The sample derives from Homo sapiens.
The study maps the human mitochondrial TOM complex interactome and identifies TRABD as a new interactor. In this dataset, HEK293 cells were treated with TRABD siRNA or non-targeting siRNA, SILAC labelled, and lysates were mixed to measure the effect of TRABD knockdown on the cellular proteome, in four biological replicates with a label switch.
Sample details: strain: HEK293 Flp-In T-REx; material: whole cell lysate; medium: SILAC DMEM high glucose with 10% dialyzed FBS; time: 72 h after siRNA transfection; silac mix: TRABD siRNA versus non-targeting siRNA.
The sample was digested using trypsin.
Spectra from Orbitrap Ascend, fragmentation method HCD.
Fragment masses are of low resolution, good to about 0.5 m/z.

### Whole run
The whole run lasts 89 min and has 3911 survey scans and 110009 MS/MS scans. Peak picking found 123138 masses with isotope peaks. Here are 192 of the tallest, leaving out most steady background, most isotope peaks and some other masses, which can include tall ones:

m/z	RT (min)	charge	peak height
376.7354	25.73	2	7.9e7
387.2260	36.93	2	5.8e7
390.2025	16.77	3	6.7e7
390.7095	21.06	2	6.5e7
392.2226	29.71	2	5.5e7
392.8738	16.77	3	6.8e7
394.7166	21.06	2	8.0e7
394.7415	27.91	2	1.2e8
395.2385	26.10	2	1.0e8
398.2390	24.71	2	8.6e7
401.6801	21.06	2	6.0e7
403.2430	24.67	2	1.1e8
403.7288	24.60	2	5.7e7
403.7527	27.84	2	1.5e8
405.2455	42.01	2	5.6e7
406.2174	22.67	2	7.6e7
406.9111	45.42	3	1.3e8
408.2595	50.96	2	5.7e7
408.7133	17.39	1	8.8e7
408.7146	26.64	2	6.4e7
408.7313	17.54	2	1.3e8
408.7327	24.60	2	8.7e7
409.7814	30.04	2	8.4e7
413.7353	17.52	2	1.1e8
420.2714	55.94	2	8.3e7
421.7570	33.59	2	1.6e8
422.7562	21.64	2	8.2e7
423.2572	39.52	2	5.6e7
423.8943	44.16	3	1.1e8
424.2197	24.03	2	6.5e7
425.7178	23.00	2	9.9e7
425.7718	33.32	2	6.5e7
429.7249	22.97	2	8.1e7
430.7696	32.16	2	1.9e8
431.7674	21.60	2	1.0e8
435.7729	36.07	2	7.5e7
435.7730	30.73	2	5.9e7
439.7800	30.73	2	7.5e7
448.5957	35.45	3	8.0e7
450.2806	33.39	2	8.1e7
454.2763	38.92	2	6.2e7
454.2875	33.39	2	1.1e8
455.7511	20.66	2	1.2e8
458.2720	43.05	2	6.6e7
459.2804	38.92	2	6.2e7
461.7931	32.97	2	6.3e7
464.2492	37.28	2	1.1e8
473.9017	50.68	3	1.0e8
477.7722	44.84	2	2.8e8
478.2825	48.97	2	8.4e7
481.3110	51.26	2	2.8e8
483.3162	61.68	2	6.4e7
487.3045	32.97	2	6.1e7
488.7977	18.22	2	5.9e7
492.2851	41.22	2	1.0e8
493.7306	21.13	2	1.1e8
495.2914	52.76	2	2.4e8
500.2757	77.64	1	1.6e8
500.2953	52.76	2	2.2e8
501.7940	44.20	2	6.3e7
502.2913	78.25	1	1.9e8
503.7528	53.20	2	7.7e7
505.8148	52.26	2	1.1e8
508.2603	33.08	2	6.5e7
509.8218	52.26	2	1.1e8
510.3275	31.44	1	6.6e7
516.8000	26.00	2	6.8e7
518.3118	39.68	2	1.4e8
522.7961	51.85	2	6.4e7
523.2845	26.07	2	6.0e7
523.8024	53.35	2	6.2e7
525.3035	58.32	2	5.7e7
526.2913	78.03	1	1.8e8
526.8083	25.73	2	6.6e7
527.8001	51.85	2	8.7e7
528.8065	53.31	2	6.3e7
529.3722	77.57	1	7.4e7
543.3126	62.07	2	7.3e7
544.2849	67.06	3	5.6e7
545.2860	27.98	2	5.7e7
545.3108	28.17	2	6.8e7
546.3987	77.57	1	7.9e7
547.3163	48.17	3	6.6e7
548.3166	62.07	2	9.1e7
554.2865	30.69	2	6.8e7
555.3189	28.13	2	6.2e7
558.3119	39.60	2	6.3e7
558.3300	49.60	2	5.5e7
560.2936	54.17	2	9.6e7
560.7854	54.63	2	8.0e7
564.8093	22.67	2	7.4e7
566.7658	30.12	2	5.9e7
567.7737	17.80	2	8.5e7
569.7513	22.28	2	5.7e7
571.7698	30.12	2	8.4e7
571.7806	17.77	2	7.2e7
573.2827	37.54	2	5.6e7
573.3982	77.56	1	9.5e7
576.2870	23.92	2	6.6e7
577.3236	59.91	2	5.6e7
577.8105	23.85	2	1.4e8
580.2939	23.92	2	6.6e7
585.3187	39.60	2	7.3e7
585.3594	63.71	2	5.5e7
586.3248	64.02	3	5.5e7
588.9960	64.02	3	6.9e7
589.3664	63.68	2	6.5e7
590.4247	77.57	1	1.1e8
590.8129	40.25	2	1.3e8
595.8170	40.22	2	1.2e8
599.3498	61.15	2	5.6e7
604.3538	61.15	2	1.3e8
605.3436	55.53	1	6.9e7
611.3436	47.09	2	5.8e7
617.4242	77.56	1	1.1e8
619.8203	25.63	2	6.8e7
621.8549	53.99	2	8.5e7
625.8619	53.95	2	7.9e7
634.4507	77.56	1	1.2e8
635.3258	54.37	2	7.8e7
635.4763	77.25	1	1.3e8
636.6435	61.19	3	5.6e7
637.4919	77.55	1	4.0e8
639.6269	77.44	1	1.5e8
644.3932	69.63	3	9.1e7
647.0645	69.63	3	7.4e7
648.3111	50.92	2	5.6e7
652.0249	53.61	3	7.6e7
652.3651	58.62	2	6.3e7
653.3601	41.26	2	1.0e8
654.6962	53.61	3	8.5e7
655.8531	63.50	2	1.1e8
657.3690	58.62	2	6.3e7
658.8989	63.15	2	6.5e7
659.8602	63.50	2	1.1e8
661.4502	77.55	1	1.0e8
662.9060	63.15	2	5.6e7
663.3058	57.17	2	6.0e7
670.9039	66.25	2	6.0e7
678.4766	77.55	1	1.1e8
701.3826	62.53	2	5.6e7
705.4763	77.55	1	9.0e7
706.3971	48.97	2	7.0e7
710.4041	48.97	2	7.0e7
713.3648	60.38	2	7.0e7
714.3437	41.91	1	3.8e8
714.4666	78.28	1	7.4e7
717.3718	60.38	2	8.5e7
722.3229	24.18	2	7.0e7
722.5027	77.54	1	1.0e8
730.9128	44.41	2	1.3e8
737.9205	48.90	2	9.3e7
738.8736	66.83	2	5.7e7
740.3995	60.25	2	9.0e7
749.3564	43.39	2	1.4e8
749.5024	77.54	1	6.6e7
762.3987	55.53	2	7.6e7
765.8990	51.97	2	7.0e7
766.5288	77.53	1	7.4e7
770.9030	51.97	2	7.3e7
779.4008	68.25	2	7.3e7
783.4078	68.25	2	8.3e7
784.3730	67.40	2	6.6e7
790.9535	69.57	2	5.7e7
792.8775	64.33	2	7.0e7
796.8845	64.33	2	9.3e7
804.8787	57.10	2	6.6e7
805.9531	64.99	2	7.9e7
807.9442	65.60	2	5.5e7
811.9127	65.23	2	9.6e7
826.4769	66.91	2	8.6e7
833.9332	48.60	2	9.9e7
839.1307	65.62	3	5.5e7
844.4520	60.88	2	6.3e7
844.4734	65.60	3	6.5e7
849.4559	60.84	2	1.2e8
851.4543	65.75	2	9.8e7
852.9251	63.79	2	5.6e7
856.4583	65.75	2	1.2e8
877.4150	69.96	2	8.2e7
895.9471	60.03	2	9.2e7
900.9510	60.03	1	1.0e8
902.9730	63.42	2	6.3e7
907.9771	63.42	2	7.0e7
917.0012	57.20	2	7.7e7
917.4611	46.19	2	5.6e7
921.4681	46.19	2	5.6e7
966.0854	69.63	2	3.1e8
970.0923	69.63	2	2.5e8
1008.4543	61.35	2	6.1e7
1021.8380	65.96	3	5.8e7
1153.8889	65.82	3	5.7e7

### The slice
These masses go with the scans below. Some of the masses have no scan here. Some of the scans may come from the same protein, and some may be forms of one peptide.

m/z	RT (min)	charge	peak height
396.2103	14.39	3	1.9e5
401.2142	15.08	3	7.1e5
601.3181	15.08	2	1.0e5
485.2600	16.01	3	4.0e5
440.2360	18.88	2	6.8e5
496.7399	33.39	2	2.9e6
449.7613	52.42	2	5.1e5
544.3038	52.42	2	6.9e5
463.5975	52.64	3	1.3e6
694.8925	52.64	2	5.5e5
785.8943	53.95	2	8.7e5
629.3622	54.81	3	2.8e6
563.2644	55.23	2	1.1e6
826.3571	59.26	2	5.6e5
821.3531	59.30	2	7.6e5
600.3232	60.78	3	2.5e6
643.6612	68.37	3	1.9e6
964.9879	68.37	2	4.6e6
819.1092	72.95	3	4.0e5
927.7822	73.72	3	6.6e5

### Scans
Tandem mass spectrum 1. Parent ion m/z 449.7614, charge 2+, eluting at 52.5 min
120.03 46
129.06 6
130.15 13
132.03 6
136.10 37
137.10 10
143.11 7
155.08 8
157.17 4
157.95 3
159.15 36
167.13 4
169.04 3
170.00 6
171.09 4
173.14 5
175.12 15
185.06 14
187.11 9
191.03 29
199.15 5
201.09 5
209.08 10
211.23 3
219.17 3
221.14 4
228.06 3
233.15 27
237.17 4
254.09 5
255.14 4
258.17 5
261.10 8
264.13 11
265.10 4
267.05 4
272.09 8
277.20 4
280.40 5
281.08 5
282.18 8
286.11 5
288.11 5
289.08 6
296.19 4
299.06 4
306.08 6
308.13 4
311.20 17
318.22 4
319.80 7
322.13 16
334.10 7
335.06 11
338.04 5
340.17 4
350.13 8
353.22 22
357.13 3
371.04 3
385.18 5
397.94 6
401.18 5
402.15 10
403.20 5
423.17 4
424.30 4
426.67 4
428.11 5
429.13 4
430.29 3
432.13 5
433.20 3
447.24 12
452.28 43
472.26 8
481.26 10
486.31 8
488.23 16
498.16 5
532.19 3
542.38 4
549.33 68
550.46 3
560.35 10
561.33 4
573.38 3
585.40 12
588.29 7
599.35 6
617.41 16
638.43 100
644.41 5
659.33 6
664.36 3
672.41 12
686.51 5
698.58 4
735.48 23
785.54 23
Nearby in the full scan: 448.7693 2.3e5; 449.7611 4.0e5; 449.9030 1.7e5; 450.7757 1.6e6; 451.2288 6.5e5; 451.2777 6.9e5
Peak labels: Imm-F (120.03), Imm-W (159.15), y1 (185.06), a2 (233.15), b2 (261.10), y2-18 (264.13), y2 (282.18), y3 (353.22), b3 (447.24), y4 (452.28), b5-18 (599.35), b5 (617.41), y5 (638.43), y6 (785.54)
Putative peptide: LFWVAPR[+10.0083] (confidence 0.99)
Source protein: Mitotic checkpoint serine/threonine-protein kinase BUB1 beta (BUB1B, O60566)

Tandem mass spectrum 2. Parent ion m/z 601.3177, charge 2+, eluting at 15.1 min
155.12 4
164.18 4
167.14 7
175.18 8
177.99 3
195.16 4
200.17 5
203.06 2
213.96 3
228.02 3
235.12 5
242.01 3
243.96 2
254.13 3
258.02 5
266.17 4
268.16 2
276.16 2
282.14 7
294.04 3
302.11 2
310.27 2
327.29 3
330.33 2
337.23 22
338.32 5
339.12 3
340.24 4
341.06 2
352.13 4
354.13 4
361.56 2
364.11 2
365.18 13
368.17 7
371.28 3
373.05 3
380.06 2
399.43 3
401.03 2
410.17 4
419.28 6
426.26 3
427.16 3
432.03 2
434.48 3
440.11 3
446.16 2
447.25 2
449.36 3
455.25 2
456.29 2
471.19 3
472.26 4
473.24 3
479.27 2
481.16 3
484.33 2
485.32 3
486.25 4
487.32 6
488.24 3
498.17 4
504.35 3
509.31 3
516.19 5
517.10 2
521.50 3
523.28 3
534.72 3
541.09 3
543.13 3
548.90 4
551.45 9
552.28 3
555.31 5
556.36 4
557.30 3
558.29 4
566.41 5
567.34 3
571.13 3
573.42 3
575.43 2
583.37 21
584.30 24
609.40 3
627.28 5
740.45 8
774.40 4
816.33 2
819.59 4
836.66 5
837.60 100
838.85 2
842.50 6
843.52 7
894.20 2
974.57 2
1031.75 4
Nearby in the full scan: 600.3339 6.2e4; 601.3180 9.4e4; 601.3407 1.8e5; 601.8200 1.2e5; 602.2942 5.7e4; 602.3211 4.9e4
Peak labels: a3 (200.17), a4 (337.23), b4 (365.18), b6 (575.43), y5 (627.28), y6 (740.45), b8 (774.40), y7 (837.60), y8 (974.57)
Putative peptide: VAGHPLAQNER[+10.0083] (confidence 0.99)
Source protein: Sorting nexin-3 (SNX3, O60493)

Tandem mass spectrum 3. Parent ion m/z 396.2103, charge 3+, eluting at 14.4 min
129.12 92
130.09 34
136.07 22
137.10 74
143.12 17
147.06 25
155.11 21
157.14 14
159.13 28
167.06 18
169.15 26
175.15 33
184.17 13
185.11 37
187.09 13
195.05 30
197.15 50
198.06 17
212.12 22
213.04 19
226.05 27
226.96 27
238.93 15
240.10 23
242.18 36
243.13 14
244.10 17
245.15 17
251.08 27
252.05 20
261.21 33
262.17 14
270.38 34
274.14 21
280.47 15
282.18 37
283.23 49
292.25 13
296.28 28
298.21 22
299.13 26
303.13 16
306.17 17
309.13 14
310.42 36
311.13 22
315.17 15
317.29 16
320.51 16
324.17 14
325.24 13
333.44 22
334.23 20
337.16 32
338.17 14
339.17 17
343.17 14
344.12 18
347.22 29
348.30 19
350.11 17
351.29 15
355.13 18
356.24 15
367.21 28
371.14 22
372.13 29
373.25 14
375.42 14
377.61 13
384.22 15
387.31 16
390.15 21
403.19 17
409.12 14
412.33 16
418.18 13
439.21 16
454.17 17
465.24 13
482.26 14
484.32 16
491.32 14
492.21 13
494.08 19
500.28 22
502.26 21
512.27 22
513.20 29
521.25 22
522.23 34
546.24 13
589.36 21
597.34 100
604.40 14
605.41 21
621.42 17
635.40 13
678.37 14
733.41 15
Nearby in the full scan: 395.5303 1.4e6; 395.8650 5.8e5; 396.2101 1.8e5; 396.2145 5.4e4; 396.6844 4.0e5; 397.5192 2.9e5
Peak labels: y1 (185.11), y2 (242.18), y5(2+) (299.13), b3-18 (337.16), b3 (355.13), y6(2+) (367.21), y3 (371.14), b4 (454.17), y4 (500.28), y5 (597.34), y6 (733.41)
Putative peptide: QEPVK[+8.0142]PEEGR[+10.0083] (confidence 0.99)
Source protein: Transforming protein RhoA (RHOA, P61586)

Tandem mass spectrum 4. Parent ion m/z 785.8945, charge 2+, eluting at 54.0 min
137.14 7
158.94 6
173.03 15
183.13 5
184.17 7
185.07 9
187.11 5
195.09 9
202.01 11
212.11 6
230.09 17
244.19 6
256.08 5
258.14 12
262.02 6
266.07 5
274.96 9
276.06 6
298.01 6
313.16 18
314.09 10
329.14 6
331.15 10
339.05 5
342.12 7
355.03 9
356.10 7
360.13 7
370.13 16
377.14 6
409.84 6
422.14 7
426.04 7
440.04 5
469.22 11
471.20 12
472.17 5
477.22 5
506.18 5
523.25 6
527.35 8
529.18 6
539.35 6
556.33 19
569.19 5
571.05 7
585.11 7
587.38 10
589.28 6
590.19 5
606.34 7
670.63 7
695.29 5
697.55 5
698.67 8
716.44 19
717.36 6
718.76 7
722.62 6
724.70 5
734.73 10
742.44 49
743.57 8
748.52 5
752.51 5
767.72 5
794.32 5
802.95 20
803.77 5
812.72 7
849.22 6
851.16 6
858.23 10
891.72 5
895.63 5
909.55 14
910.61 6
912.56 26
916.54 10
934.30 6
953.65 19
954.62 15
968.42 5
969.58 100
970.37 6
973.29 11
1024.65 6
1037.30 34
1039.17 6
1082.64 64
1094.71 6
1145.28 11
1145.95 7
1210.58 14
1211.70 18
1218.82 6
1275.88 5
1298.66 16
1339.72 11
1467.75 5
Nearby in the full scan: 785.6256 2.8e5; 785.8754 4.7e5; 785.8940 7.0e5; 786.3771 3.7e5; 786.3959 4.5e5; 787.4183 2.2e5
Peak labels: y1 (185.07), b3-17 (256.08), y2 (313.16), b4-18 (342.12), b4 (360.13), y3 (370.13), y4 (469.22), b5-18 (471.20), y5-17 (539.35), y5 (556.33), y11(2+) (606.34), b8 (716.44), b8 M+1 (717.36), y6 (742.44), y6 M+1 (743.57), y8 (912.56), y9 (969.58), y10 (1082.64), y11 (1211.70), y12 (1298.66)
Putative peptide: SANSELGGIWSVGQR[+10.0083] (confidence 0.99)
Source protein: COP9 signalosome complex subunit 8 (COPS8, Q99627)

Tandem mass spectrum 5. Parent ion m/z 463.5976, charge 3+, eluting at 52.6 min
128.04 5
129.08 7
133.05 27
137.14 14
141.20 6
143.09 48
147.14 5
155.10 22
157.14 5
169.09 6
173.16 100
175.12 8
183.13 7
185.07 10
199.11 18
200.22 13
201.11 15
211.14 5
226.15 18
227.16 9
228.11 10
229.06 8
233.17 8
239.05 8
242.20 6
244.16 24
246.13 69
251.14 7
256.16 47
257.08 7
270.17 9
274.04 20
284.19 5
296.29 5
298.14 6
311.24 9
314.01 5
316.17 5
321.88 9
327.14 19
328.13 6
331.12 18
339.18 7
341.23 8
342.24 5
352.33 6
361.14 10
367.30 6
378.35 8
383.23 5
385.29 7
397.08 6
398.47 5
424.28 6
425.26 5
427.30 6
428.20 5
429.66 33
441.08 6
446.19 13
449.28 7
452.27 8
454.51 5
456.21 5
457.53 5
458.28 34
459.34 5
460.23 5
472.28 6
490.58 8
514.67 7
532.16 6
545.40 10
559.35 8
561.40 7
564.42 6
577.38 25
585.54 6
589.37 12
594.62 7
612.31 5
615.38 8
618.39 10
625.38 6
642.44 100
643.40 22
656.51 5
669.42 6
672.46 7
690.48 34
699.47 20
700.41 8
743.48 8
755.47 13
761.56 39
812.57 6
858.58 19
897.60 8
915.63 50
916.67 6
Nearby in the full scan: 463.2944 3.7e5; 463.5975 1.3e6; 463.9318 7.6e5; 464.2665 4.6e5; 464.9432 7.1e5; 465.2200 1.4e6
Peak labels: y1-18 (137.14), y1 (155.10), a2 (173.16), b2-18 (183.13), b2 (201.11), y2 (226.15), y3 (327.14), b7-18(2+) (341.23), b3 (361.14), y8(2+) (429.66), y4-18 or a4 (446.19), b4-18 (456.21), y9(2+) (458.28), y5-18 (559.35), y5 (577.38), y12-18(2+) (642.44), y6 (690.48), b7 (699.47), b7 M+1 (700.41), y7-18 (743.48), y7 (761.56), b8 (812.57), y8 (858.58), y9 (915.63), y9 M+1 (916.67)
Putative peptide: SLC[+57.0215]LGPALIHTAK[+8.0142] (confidence 0.99)
Source protein: Succinate dehydrogenase cytochrome b560 subunit, mitochondrial (SDHC, Q99643)

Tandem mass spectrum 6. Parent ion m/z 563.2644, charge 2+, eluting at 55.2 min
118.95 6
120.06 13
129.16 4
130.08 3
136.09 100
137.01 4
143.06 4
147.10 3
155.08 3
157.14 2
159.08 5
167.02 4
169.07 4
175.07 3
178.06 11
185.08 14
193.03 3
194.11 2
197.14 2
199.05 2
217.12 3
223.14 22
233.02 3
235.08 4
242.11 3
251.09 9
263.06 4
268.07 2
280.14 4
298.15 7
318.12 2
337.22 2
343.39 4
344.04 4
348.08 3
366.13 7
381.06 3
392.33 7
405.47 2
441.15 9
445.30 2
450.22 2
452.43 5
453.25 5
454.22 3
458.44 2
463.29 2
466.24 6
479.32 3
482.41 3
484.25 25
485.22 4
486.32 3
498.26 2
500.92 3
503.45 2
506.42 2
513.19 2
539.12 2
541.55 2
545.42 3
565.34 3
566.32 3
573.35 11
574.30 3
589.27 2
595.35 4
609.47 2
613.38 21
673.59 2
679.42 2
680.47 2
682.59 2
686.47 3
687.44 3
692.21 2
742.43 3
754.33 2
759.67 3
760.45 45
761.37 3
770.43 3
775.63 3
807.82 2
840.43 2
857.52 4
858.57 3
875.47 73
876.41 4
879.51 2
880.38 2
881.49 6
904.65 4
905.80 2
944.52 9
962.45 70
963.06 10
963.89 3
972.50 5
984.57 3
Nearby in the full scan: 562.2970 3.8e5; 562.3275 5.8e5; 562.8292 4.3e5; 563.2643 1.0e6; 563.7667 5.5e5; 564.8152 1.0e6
Peak labels: Imm-F (120.06), Imm-W (159.08), y1 (185.08), a2 (223.14), b2-18 (233.02), b2 (251.09), y2-18 (280.14), y2 (298.15), b3-18 (348.08), b3 (366.13), y3-18 (466.24), y3 (484.25), b4 (513.19), y4-18 (595.35), y4 (613.38), y5-18 (742.43), y5 (760.45), y5 M+1 (761.37), y6 (875.47), y6 M+1 (876.41), y7-18 (944.52), y7 (962.45)
Putative peptide: YSDFEWLR[+10.0083] (confidence 0.99)
Source protein: Sorting nexin-3 (SNX3, O60493)

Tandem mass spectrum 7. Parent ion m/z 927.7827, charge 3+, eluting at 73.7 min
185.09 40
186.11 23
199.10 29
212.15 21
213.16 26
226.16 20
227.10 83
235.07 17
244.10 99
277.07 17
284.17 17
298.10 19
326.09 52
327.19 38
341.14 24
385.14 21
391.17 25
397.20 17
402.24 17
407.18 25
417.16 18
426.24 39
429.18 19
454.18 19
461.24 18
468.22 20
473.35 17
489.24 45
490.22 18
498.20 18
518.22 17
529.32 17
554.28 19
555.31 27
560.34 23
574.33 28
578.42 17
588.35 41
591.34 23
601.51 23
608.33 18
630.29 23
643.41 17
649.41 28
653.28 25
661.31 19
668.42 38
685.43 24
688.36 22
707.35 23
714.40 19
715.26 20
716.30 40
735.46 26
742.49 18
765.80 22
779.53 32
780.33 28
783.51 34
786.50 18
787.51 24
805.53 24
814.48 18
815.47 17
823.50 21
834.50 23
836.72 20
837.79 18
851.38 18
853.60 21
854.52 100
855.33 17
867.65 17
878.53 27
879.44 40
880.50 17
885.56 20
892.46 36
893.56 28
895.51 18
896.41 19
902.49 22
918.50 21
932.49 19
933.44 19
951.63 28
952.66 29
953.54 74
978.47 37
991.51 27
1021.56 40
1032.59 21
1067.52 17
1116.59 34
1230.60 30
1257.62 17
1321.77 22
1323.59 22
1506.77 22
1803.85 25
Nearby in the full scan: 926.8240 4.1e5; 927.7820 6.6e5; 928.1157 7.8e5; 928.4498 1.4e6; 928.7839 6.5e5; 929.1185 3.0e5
Peak labels: y2 (212.15), b2-18 (226.16), b2-17 (227.10), b2 (244.10), y3 (327.19), b3 (391.17), y4 (426.24), y5 (555.31), y6 (668.42), a6 (688.36), b6 (716.30), y7 (783.51), a7 (851.38), y8 (854.52), y8 M+1 (855.33), b7 (879.44), b7 M+1 (880.50), y16(2+) (902.49), y9 (953.54), b8 (978.47), y10 (1116.59), y11 (1230.60), b11-18 (1257.62), y13 (1506.77), y16 (1803.85)
Putative peptide: DQFPEVYVPTVFENYVADIEVDGK[+8.0142] (confidence 0.99)
Source protein: Transforming protein RhoA (RHOA, P61586)

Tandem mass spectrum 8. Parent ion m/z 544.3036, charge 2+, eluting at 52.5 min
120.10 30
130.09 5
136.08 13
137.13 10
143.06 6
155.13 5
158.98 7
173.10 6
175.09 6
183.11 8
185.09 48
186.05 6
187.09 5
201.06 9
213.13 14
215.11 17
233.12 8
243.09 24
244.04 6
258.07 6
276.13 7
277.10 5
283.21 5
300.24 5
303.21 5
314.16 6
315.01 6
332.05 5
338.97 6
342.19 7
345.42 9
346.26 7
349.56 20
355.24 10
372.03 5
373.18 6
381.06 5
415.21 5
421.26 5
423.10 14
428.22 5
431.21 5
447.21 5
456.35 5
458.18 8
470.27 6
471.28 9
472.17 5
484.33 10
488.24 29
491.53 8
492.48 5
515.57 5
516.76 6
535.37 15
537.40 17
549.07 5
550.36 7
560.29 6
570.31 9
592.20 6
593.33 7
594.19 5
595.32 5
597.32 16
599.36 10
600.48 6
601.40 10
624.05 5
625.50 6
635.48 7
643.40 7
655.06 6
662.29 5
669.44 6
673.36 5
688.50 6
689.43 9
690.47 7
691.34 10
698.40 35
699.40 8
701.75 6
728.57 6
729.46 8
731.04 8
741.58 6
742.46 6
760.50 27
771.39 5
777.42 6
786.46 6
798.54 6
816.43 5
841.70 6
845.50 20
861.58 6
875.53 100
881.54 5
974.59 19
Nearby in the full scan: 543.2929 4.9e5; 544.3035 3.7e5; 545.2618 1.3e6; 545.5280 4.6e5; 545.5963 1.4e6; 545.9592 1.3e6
Peak labels: Imm-Y (136.08), y1 (185.09), b2 (213.13), a3 (300.24), y3 (355.24), y4 (484.33), prec-18(2+) (535.37), y5 (597.32), y6 (760.50), y7 (875.53), y8 (974.59)
Putative peptide: LVDYLEGIR[+10.0083] (confidence 0.99)
Source protein: Cytochrome c oxidase assembly factor 7 (COA7, Q96BR5)

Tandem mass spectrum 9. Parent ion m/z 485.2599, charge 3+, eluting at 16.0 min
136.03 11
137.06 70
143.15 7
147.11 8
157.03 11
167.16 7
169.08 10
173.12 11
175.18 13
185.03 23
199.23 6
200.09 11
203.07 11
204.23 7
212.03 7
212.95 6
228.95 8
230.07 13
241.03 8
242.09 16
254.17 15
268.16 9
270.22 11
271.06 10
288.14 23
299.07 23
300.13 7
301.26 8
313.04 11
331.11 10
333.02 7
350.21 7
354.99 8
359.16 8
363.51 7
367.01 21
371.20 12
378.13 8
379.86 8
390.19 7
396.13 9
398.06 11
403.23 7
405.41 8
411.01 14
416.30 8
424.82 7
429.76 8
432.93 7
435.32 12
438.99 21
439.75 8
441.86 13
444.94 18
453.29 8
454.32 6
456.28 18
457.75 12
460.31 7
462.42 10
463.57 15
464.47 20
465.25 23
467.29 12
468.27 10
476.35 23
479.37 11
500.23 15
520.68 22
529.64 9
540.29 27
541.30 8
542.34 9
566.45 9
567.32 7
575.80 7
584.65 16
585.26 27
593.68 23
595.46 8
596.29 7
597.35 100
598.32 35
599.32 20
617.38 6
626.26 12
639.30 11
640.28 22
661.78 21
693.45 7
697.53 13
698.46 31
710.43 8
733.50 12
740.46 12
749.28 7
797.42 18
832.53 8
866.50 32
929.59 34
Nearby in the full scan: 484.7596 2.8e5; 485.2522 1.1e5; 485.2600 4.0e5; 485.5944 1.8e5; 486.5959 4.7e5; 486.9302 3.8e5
Against scan 3, this peptide measures about 267.15 Da heavier. Shared peaks include scan 3's y1, y2, y3, y4, y5 and y6.
Peak labels: y1-18 (167.16), y1 (185.03), y2 (242.09), b2 (268.16), y3 (371.20), b3 (396.13), y8(2+) (465.25), prec-18(3+) (479.37), y4 (500.23), b9(2+) (542.34), y5 (597.35), y5 M+1 (598.32), y11(2+) (661.78), y6 (733.50), y7 (832.53), y8 (929.59)
Putative peptide: MK[+8.0142]QEPVK[+8.0142]PEEGR[+10.0083] (confidence 0.99)
Source protein: Transforming protein RhoA (RHOA, P61586)

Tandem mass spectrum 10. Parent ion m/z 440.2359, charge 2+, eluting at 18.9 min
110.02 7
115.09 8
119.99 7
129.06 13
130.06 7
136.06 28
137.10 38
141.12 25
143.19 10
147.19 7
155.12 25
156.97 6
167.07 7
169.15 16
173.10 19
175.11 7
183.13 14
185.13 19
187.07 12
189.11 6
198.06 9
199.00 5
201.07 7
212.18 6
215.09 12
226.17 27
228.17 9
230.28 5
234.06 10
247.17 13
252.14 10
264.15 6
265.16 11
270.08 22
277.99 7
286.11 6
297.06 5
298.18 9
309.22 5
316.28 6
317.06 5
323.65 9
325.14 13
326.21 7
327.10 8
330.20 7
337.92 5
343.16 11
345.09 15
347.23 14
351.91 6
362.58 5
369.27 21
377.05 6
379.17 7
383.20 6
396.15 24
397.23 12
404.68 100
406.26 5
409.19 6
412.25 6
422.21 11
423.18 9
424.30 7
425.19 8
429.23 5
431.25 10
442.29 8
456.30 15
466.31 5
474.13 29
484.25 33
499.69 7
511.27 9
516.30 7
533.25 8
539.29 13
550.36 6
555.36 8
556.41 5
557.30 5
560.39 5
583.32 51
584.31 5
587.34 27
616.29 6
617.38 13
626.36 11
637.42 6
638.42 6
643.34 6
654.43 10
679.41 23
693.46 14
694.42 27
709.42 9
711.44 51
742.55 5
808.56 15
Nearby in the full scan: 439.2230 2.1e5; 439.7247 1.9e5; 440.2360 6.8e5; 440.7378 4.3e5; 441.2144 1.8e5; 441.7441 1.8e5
Peak labels: y1-18 (137.10), a2 (141.12), y1 (155.12), b2 (169.15), y2-18 (252.14), y2 (270.08), b3 (297.06), y3 (369.27), b4-17 (379.17), b4 (396.15), y7(2+) (404.68), prec-18(2+) (431.25), y4-18 (466.31), y4 (484.25), b5 (511.27), y5 (583.32), y5 M+1 (584.31), y6 (711.44), y7 (808.56)
Putative peptide: APQVDVDK[+8.0142] (confidence 0.99)
Source protein: Glycine--tRNA ligase (GARS1, P41250)

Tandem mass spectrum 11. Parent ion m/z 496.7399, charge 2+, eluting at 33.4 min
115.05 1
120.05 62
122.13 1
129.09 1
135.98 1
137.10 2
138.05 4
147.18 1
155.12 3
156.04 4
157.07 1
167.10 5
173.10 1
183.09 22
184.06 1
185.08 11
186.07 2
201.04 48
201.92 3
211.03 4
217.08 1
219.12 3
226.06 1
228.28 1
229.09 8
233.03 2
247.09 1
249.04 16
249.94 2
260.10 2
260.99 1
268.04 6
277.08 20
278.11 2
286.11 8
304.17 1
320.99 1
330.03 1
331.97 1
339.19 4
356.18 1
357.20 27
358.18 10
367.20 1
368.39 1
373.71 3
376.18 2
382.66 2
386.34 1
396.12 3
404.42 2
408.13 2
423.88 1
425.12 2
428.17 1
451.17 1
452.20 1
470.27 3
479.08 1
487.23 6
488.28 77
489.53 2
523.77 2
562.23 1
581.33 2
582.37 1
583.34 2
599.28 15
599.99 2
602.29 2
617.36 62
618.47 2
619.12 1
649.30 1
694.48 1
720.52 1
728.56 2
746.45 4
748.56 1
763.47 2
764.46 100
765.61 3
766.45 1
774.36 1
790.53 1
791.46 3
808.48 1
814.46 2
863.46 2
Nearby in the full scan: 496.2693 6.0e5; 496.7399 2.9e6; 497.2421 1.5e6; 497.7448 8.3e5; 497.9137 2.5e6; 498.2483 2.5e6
Peak labels: Imm-F (120.05), y1-18 (167.10), y1 (185.08), a2 (201.04), b2-18 (211.03), b2 (229.09), y2 (286.11), y3-18 (339.19), y3 (357.20), y6(2+) (382.66), y4-18 (470.27), b4-18 (487.23), y4 (488.28), y5-18 (599.28), y5 (617.36), y5 M+1 (618.47), y6-18 (746.45), y6 (764.46), y6 M+1 (765.61)
Putative peptide: EVFEMATR[+10.0083] (confidence 0.99)
Source protein: Transforming protein RhoA (RHOA, P61586) (or a close relative)

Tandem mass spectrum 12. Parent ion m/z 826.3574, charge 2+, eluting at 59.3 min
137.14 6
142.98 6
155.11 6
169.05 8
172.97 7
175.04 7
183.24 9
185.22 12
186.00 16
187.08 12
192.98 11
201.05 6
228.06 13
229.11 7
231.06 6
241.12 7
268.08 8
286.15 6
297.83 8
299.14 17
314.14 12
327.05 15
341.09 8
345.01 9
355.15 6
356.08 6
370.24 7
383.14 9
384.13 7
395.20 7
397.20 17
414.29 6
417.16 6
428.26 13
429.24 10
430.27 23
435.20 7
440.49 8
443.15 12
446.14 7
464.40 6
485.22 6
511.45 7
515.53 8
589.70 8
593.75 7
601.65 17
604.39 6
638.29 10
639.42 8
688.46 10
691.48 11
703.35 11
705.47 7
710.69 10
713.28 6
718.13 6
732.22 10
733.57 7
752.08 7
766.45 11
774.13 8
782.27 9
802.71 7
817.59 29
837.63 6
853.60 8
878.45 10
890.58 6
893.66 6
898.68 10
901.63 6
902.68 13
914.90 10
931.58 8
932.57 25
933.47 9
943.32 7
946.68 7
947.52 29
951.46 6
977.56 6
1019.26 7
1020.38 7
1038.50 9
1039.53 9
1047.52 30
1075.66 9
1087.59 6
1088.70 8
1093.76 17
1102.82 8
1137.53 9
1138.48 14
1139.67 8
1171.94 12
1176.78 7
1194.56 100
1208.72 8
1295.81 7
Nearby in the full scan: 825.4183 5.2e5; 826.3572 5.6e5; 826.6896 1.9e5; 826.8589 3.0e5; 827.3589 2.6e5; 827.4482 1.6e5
Peak labels: b2-18 (155.11), b2 (172.97), y1 (185.22), y2 (314.14), b4-18 (327.05), b4 (345.01), a5 (430.27), y3 (443.15), y5 (703.35), y7 (932.57), y7 M+1 (933.47), y8 (1047.52), y9 (1194.56)
Putative peptide: GDDGIFDDNFIEER[+10.0083] (confidence 0.99)
Source protein: Sorting nexin-3 (SNX3, O60493)

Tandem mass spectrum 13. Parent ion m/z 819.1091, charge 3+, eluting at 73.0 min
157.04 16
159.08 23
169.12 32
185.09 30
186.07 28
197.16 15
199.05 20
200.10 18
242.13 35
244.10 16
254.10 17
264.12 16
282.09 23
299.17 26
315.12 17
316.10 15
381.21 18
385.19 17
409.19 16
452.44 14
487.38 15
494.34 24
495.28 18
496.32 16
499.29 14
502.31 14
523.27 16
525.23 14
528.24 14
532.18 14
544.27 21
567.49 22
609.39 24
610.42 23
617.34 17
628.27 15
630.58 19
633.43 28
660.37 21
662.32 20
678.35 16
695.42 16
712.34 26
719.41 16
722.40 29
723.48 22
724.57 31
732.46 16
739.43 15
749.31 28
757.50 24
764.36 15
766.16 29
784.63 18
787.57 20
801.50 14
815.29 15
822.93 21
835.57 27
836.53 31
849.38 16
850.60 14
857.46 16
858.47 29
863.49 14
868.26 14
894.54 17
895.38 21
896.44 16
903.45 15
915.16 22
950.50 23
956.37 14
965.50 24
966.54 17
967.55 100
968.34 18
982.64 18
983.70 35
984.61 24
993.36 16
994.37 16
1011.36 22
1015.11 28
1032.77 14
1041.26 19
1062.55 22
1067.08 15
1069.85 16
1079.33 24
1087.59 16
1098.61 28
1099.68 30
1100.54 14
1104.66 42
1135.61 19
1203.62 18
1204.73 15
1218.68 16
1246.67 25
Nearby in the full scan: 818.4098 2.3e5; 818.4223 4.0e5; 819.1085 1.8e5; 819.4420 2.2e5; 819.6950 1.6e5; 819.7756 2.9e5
Peak labels: b2-17 (169.12), y1 (185.09), y2 or b3 (299.17), b4-18 (409.19), y5 (628.27), b7-18 (722.40), y14(2+) (822.93), y16(2+) (915.16), y17(2+) or y8-17 (950.50), y8 (967.55), y18(2+) (1015.11), y19(2+) or b20(2+) (1079.33), y9 (1104.66), y20(2+) (1135.61)
Putative peptide: GQIQEAIALINSLHPELLDTNR[+10.0083] (confidence 0.99)
Source protein: Glucose-induced degradation protein 8 homolog (GID8, Q9NWU2)

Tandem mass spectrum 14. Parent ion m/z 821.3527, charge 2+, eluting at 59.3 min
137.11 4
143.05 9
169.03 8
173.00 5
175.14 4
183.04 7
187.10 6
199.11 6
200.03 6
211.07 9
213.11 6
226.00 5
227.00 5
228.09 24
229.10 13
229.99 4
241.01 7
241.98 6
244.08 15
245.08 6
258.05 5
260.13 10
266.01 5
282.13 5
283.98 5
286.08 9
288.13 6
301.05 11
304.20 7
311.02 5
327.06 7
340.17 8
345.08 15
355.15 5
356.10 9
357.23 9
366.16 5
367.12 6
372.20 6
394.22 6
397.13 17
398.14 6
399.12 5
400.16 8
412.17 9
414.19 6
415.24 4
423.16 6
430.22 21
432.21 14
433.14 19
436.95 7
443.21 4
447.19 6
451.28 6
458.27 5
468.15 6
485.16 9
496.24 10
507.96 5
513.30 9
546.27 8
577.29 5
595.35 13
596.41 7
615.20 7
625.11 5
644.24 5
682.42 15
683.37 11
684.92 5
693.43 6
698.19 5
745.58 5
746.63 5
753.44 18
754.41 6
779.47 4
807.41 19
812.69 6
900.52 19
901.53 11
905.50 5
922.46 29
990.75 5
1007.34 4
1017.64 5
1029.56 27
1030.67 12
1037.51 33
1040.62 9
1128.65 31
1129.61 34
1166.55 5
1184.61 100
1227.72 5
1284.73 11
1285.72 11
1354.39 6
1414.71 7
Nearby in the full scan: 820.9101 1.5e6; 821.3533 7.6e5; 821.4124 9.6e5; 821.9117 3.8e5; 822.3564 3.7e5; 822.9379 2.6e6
Against scan 12, this peptide measures about 10.01 Da lighter. Shared peaks include scan 12's b2 and b4. Moved by the same mass: that scan's y1 to 175.14, y2 to 304.20, y3 to 433.14, y5 to 693.43, y7 to 922.46.
Peak labels: b2 (173.00), y1 (175.14), a3 (260.13), y2-18 (286.08), b3 (288.13), y2 (304.20), b4-18 (327.06), b4 (345.08), a5 (430.22), y3 (433.14), b5 (458.27), y4 (546.27), a6 (577.29), y5 (693.43), y6 (807.41), y7-17 (905.50), y7 (922.46), y8 (1037.51), y9-18 (1166.55), y9 (1184.61)
Putative peptide: GDDGIFDDNFIEER (confidence 0.99)
Source protein: Sorting nexin-3 (SNX3, O60493)

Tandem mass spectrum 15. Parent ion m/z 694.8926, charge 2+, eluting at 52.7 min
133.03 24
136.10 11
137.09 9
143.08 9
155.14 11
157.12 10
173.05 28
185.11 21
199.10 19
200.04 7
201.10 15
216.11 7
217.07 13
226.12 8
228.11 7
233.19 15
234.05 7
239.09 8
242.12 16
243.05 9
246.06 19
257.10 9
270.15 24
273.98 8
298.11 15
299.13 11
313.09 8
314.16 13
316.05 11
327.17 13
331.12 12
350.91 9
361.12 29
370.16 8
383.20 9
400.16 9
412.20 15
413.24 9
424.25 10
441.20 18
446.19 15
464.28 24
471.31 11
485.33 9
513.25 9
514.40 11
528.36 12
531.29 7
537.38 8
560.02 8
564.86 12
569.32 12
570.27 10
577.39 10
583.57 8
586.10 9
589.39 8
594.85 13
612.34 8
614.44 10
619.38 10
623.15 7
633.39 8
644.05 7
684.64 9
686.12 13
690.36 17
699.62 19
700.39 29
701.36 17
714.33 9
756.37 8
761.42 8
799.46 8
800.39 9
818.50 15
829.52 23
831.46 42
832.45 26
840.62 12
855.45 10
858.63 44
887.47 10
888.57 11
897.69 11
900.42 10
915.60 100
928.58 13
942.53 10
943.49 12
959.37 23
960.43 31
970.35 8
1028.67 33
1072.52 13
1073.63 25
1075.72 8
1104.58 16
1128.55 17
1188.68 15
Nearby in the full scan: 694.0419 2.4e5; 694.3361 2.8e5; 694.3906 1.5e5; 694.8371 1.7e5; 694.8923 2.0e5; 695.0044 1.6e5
The same neutral mass as scan 5, in a different charge state and at about the same time. Recurring here: that scan's y1, y2, y3, y5, y6, y7, y8 and y9.
Peak labels: y1 (155.14), a2 (173.05), b2 (201.10), y2 (226.12), y3 (327.17), b3 (361.12), a4 or y4-18 (446.19), y4 (464.28), b5-18 (513.25), b5 (531.29), y5 (577.39), prec-18(2+) (686.12), y6 (690.36), y7 (761.42), y8 (858.63), y9 (915.60), y10 (1028.67), y11 (1188.68)
Putative peptide: SLC[+57.0215]LGPALIHTAK[+8.0142] (confidence 0.99)
Source protein: Succinate dehydrogenase cytochrome b560 subunit, mitochondrial (SDHC, Q99643)

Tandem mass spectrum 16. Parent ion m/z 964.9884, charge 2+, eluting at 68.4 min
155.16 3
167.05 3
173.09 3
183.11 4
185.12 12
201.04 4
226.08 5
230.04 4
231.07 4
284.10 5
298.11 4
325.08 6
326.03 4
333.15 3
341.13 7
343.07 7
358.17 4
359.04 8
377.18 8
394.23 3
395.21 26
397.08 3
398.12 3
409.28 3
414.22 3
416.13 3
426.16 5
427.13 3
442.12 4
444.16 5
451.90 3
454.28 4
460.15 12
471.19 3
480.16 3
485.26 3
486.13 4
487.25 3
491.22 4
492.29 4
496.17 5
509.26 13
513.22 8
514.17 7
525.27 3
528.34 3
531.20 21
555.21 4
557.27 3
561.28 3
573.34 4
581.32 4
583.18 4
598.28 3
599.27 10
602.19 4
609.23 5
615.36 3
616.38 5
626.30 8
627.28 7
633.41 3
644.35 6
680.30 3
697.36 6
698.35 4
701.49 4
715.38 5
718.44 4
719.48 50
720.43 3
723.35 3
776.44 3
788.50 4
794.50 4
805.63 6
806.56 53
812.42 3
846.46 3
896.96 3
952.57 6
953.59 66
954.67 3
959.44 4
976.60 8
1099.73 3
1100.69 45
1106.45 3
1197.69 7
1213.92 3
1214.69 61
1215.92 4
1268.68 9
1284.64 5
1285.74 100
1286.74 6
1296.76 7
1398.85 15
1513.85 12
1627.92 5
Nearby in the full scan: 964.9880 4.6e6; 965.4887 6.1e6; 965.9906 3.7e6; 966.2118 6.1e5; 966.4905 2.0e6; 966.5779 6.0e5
Peak labels: b2-18 (155.16), b2 (173.09), y1 (185.12), b3-18 (284.10), y3-18 (377.18), y3 (395.21), b4 (416.13), y4 (509.26), b5-18 (513.22), b5 (531.20), y10-18(2+) or y10-17(2+) (599.27), a6 (616.38), b6-18 (626.30), b6 (644.35), b7-18 (697.36), y6-18 (701.49), b7 (715.38), y6 (719.48), y6 M+1 (720.43), y7-18 (788.50), y7 (806.56), b8-17 (812.42), y8 (953.59), y8 M+1 (954.67), b9-17 (959.44), b9 (976.60), y9 (1100.69), b10-17 (1106.45), y10-17 (1197.69), y10 (1214.69), y11-17 (1268.68), y11 (1285.74), y11 M+1 (1286.74), y12 (1398.85), y13 (1513.85), y14 (1627.92)
Putative peptide: ATENDIANFFSPLNPIR[+10.0083] (confidence 0.99)
Source protein: Heterogeneous nuclear ribonucleoprotein H3 (HNRNPH3, P31942)

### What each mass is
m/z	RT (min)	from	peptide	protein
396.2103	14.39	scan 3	QEPVK[+8.0142]PEEGR[+10.0083]	RHOA
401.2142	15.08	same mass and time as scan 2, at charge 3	VAGHPLAQNER[+10.0083]	SNX3
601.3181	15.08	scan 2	VAGHPLAQNER[+10.0083]	SNX3
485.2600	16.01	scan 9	MK[+8.0142]QEPVK[+8.0142]PEEGR[+10.0083]	RHOA
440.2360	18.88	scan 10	APQVDVDK[+8.0142]	GARS1
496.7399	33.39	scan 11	EVFEMATR[+10.0083]	RHOA (or a close relative)
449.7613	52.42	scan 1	LFWVAPR[+10.0083]	BUB1B
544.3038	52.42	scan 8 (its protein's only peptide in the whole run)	LVDYLEGIR[+10.0083]	COA7 (rests on one peptide)
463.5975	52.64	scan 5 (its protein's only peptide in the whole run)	SLC[+57.0215]LGPALIHTAK[+8.0142]	SDHC (rests on one peptide)
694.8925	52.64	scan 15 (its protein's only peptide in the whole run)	SLC[+57.0215]LGPALIHTAK[+8.0142]	SDHC (rests on one peptide)
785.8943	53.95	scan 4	SANSELGGIWSVGQR[+10.0083]	COPS8
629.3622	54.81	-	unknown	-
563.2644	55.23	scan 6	YSDFEWLR[+10.0083]	SNX3
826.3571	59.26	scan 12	GDDGIFDDNFIEER[+10.0083]	SNX3
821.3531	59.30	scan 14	GDDGIFDDNFIEER	SNX3
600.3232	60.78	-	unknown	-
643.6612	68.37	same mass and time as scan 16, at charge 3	ATENDIANFFSPLNPIR[+10.0083]	HNRNPH3
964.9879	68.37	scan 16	ATENDIANFFSPLNPIR[+10.0083]	HNRNPH3
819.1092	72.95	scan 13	GQIQEAIALINSLHPELLDTNR[+10.0083]	GID8
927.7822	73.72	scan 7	DQFPEVYVPTVFENYVADIEVDGK[+8.0142]	RHOA

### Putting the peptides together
- Scans 2, 6, 12 and 14: 3 peptides of Sorting nexin-3 (SNX3, O60493). These scans cover residues 71-78, 105-118 and 129-139 of its 162 residues.
- Scans 3, 7, 9 and 11: 4 peptides of Transforming protein RhoA (RHOA, P61586). These scans cover residues 28-51, 134-145 and 169-176 of its 193 residues. 1 of the peptides could also come from a close relative.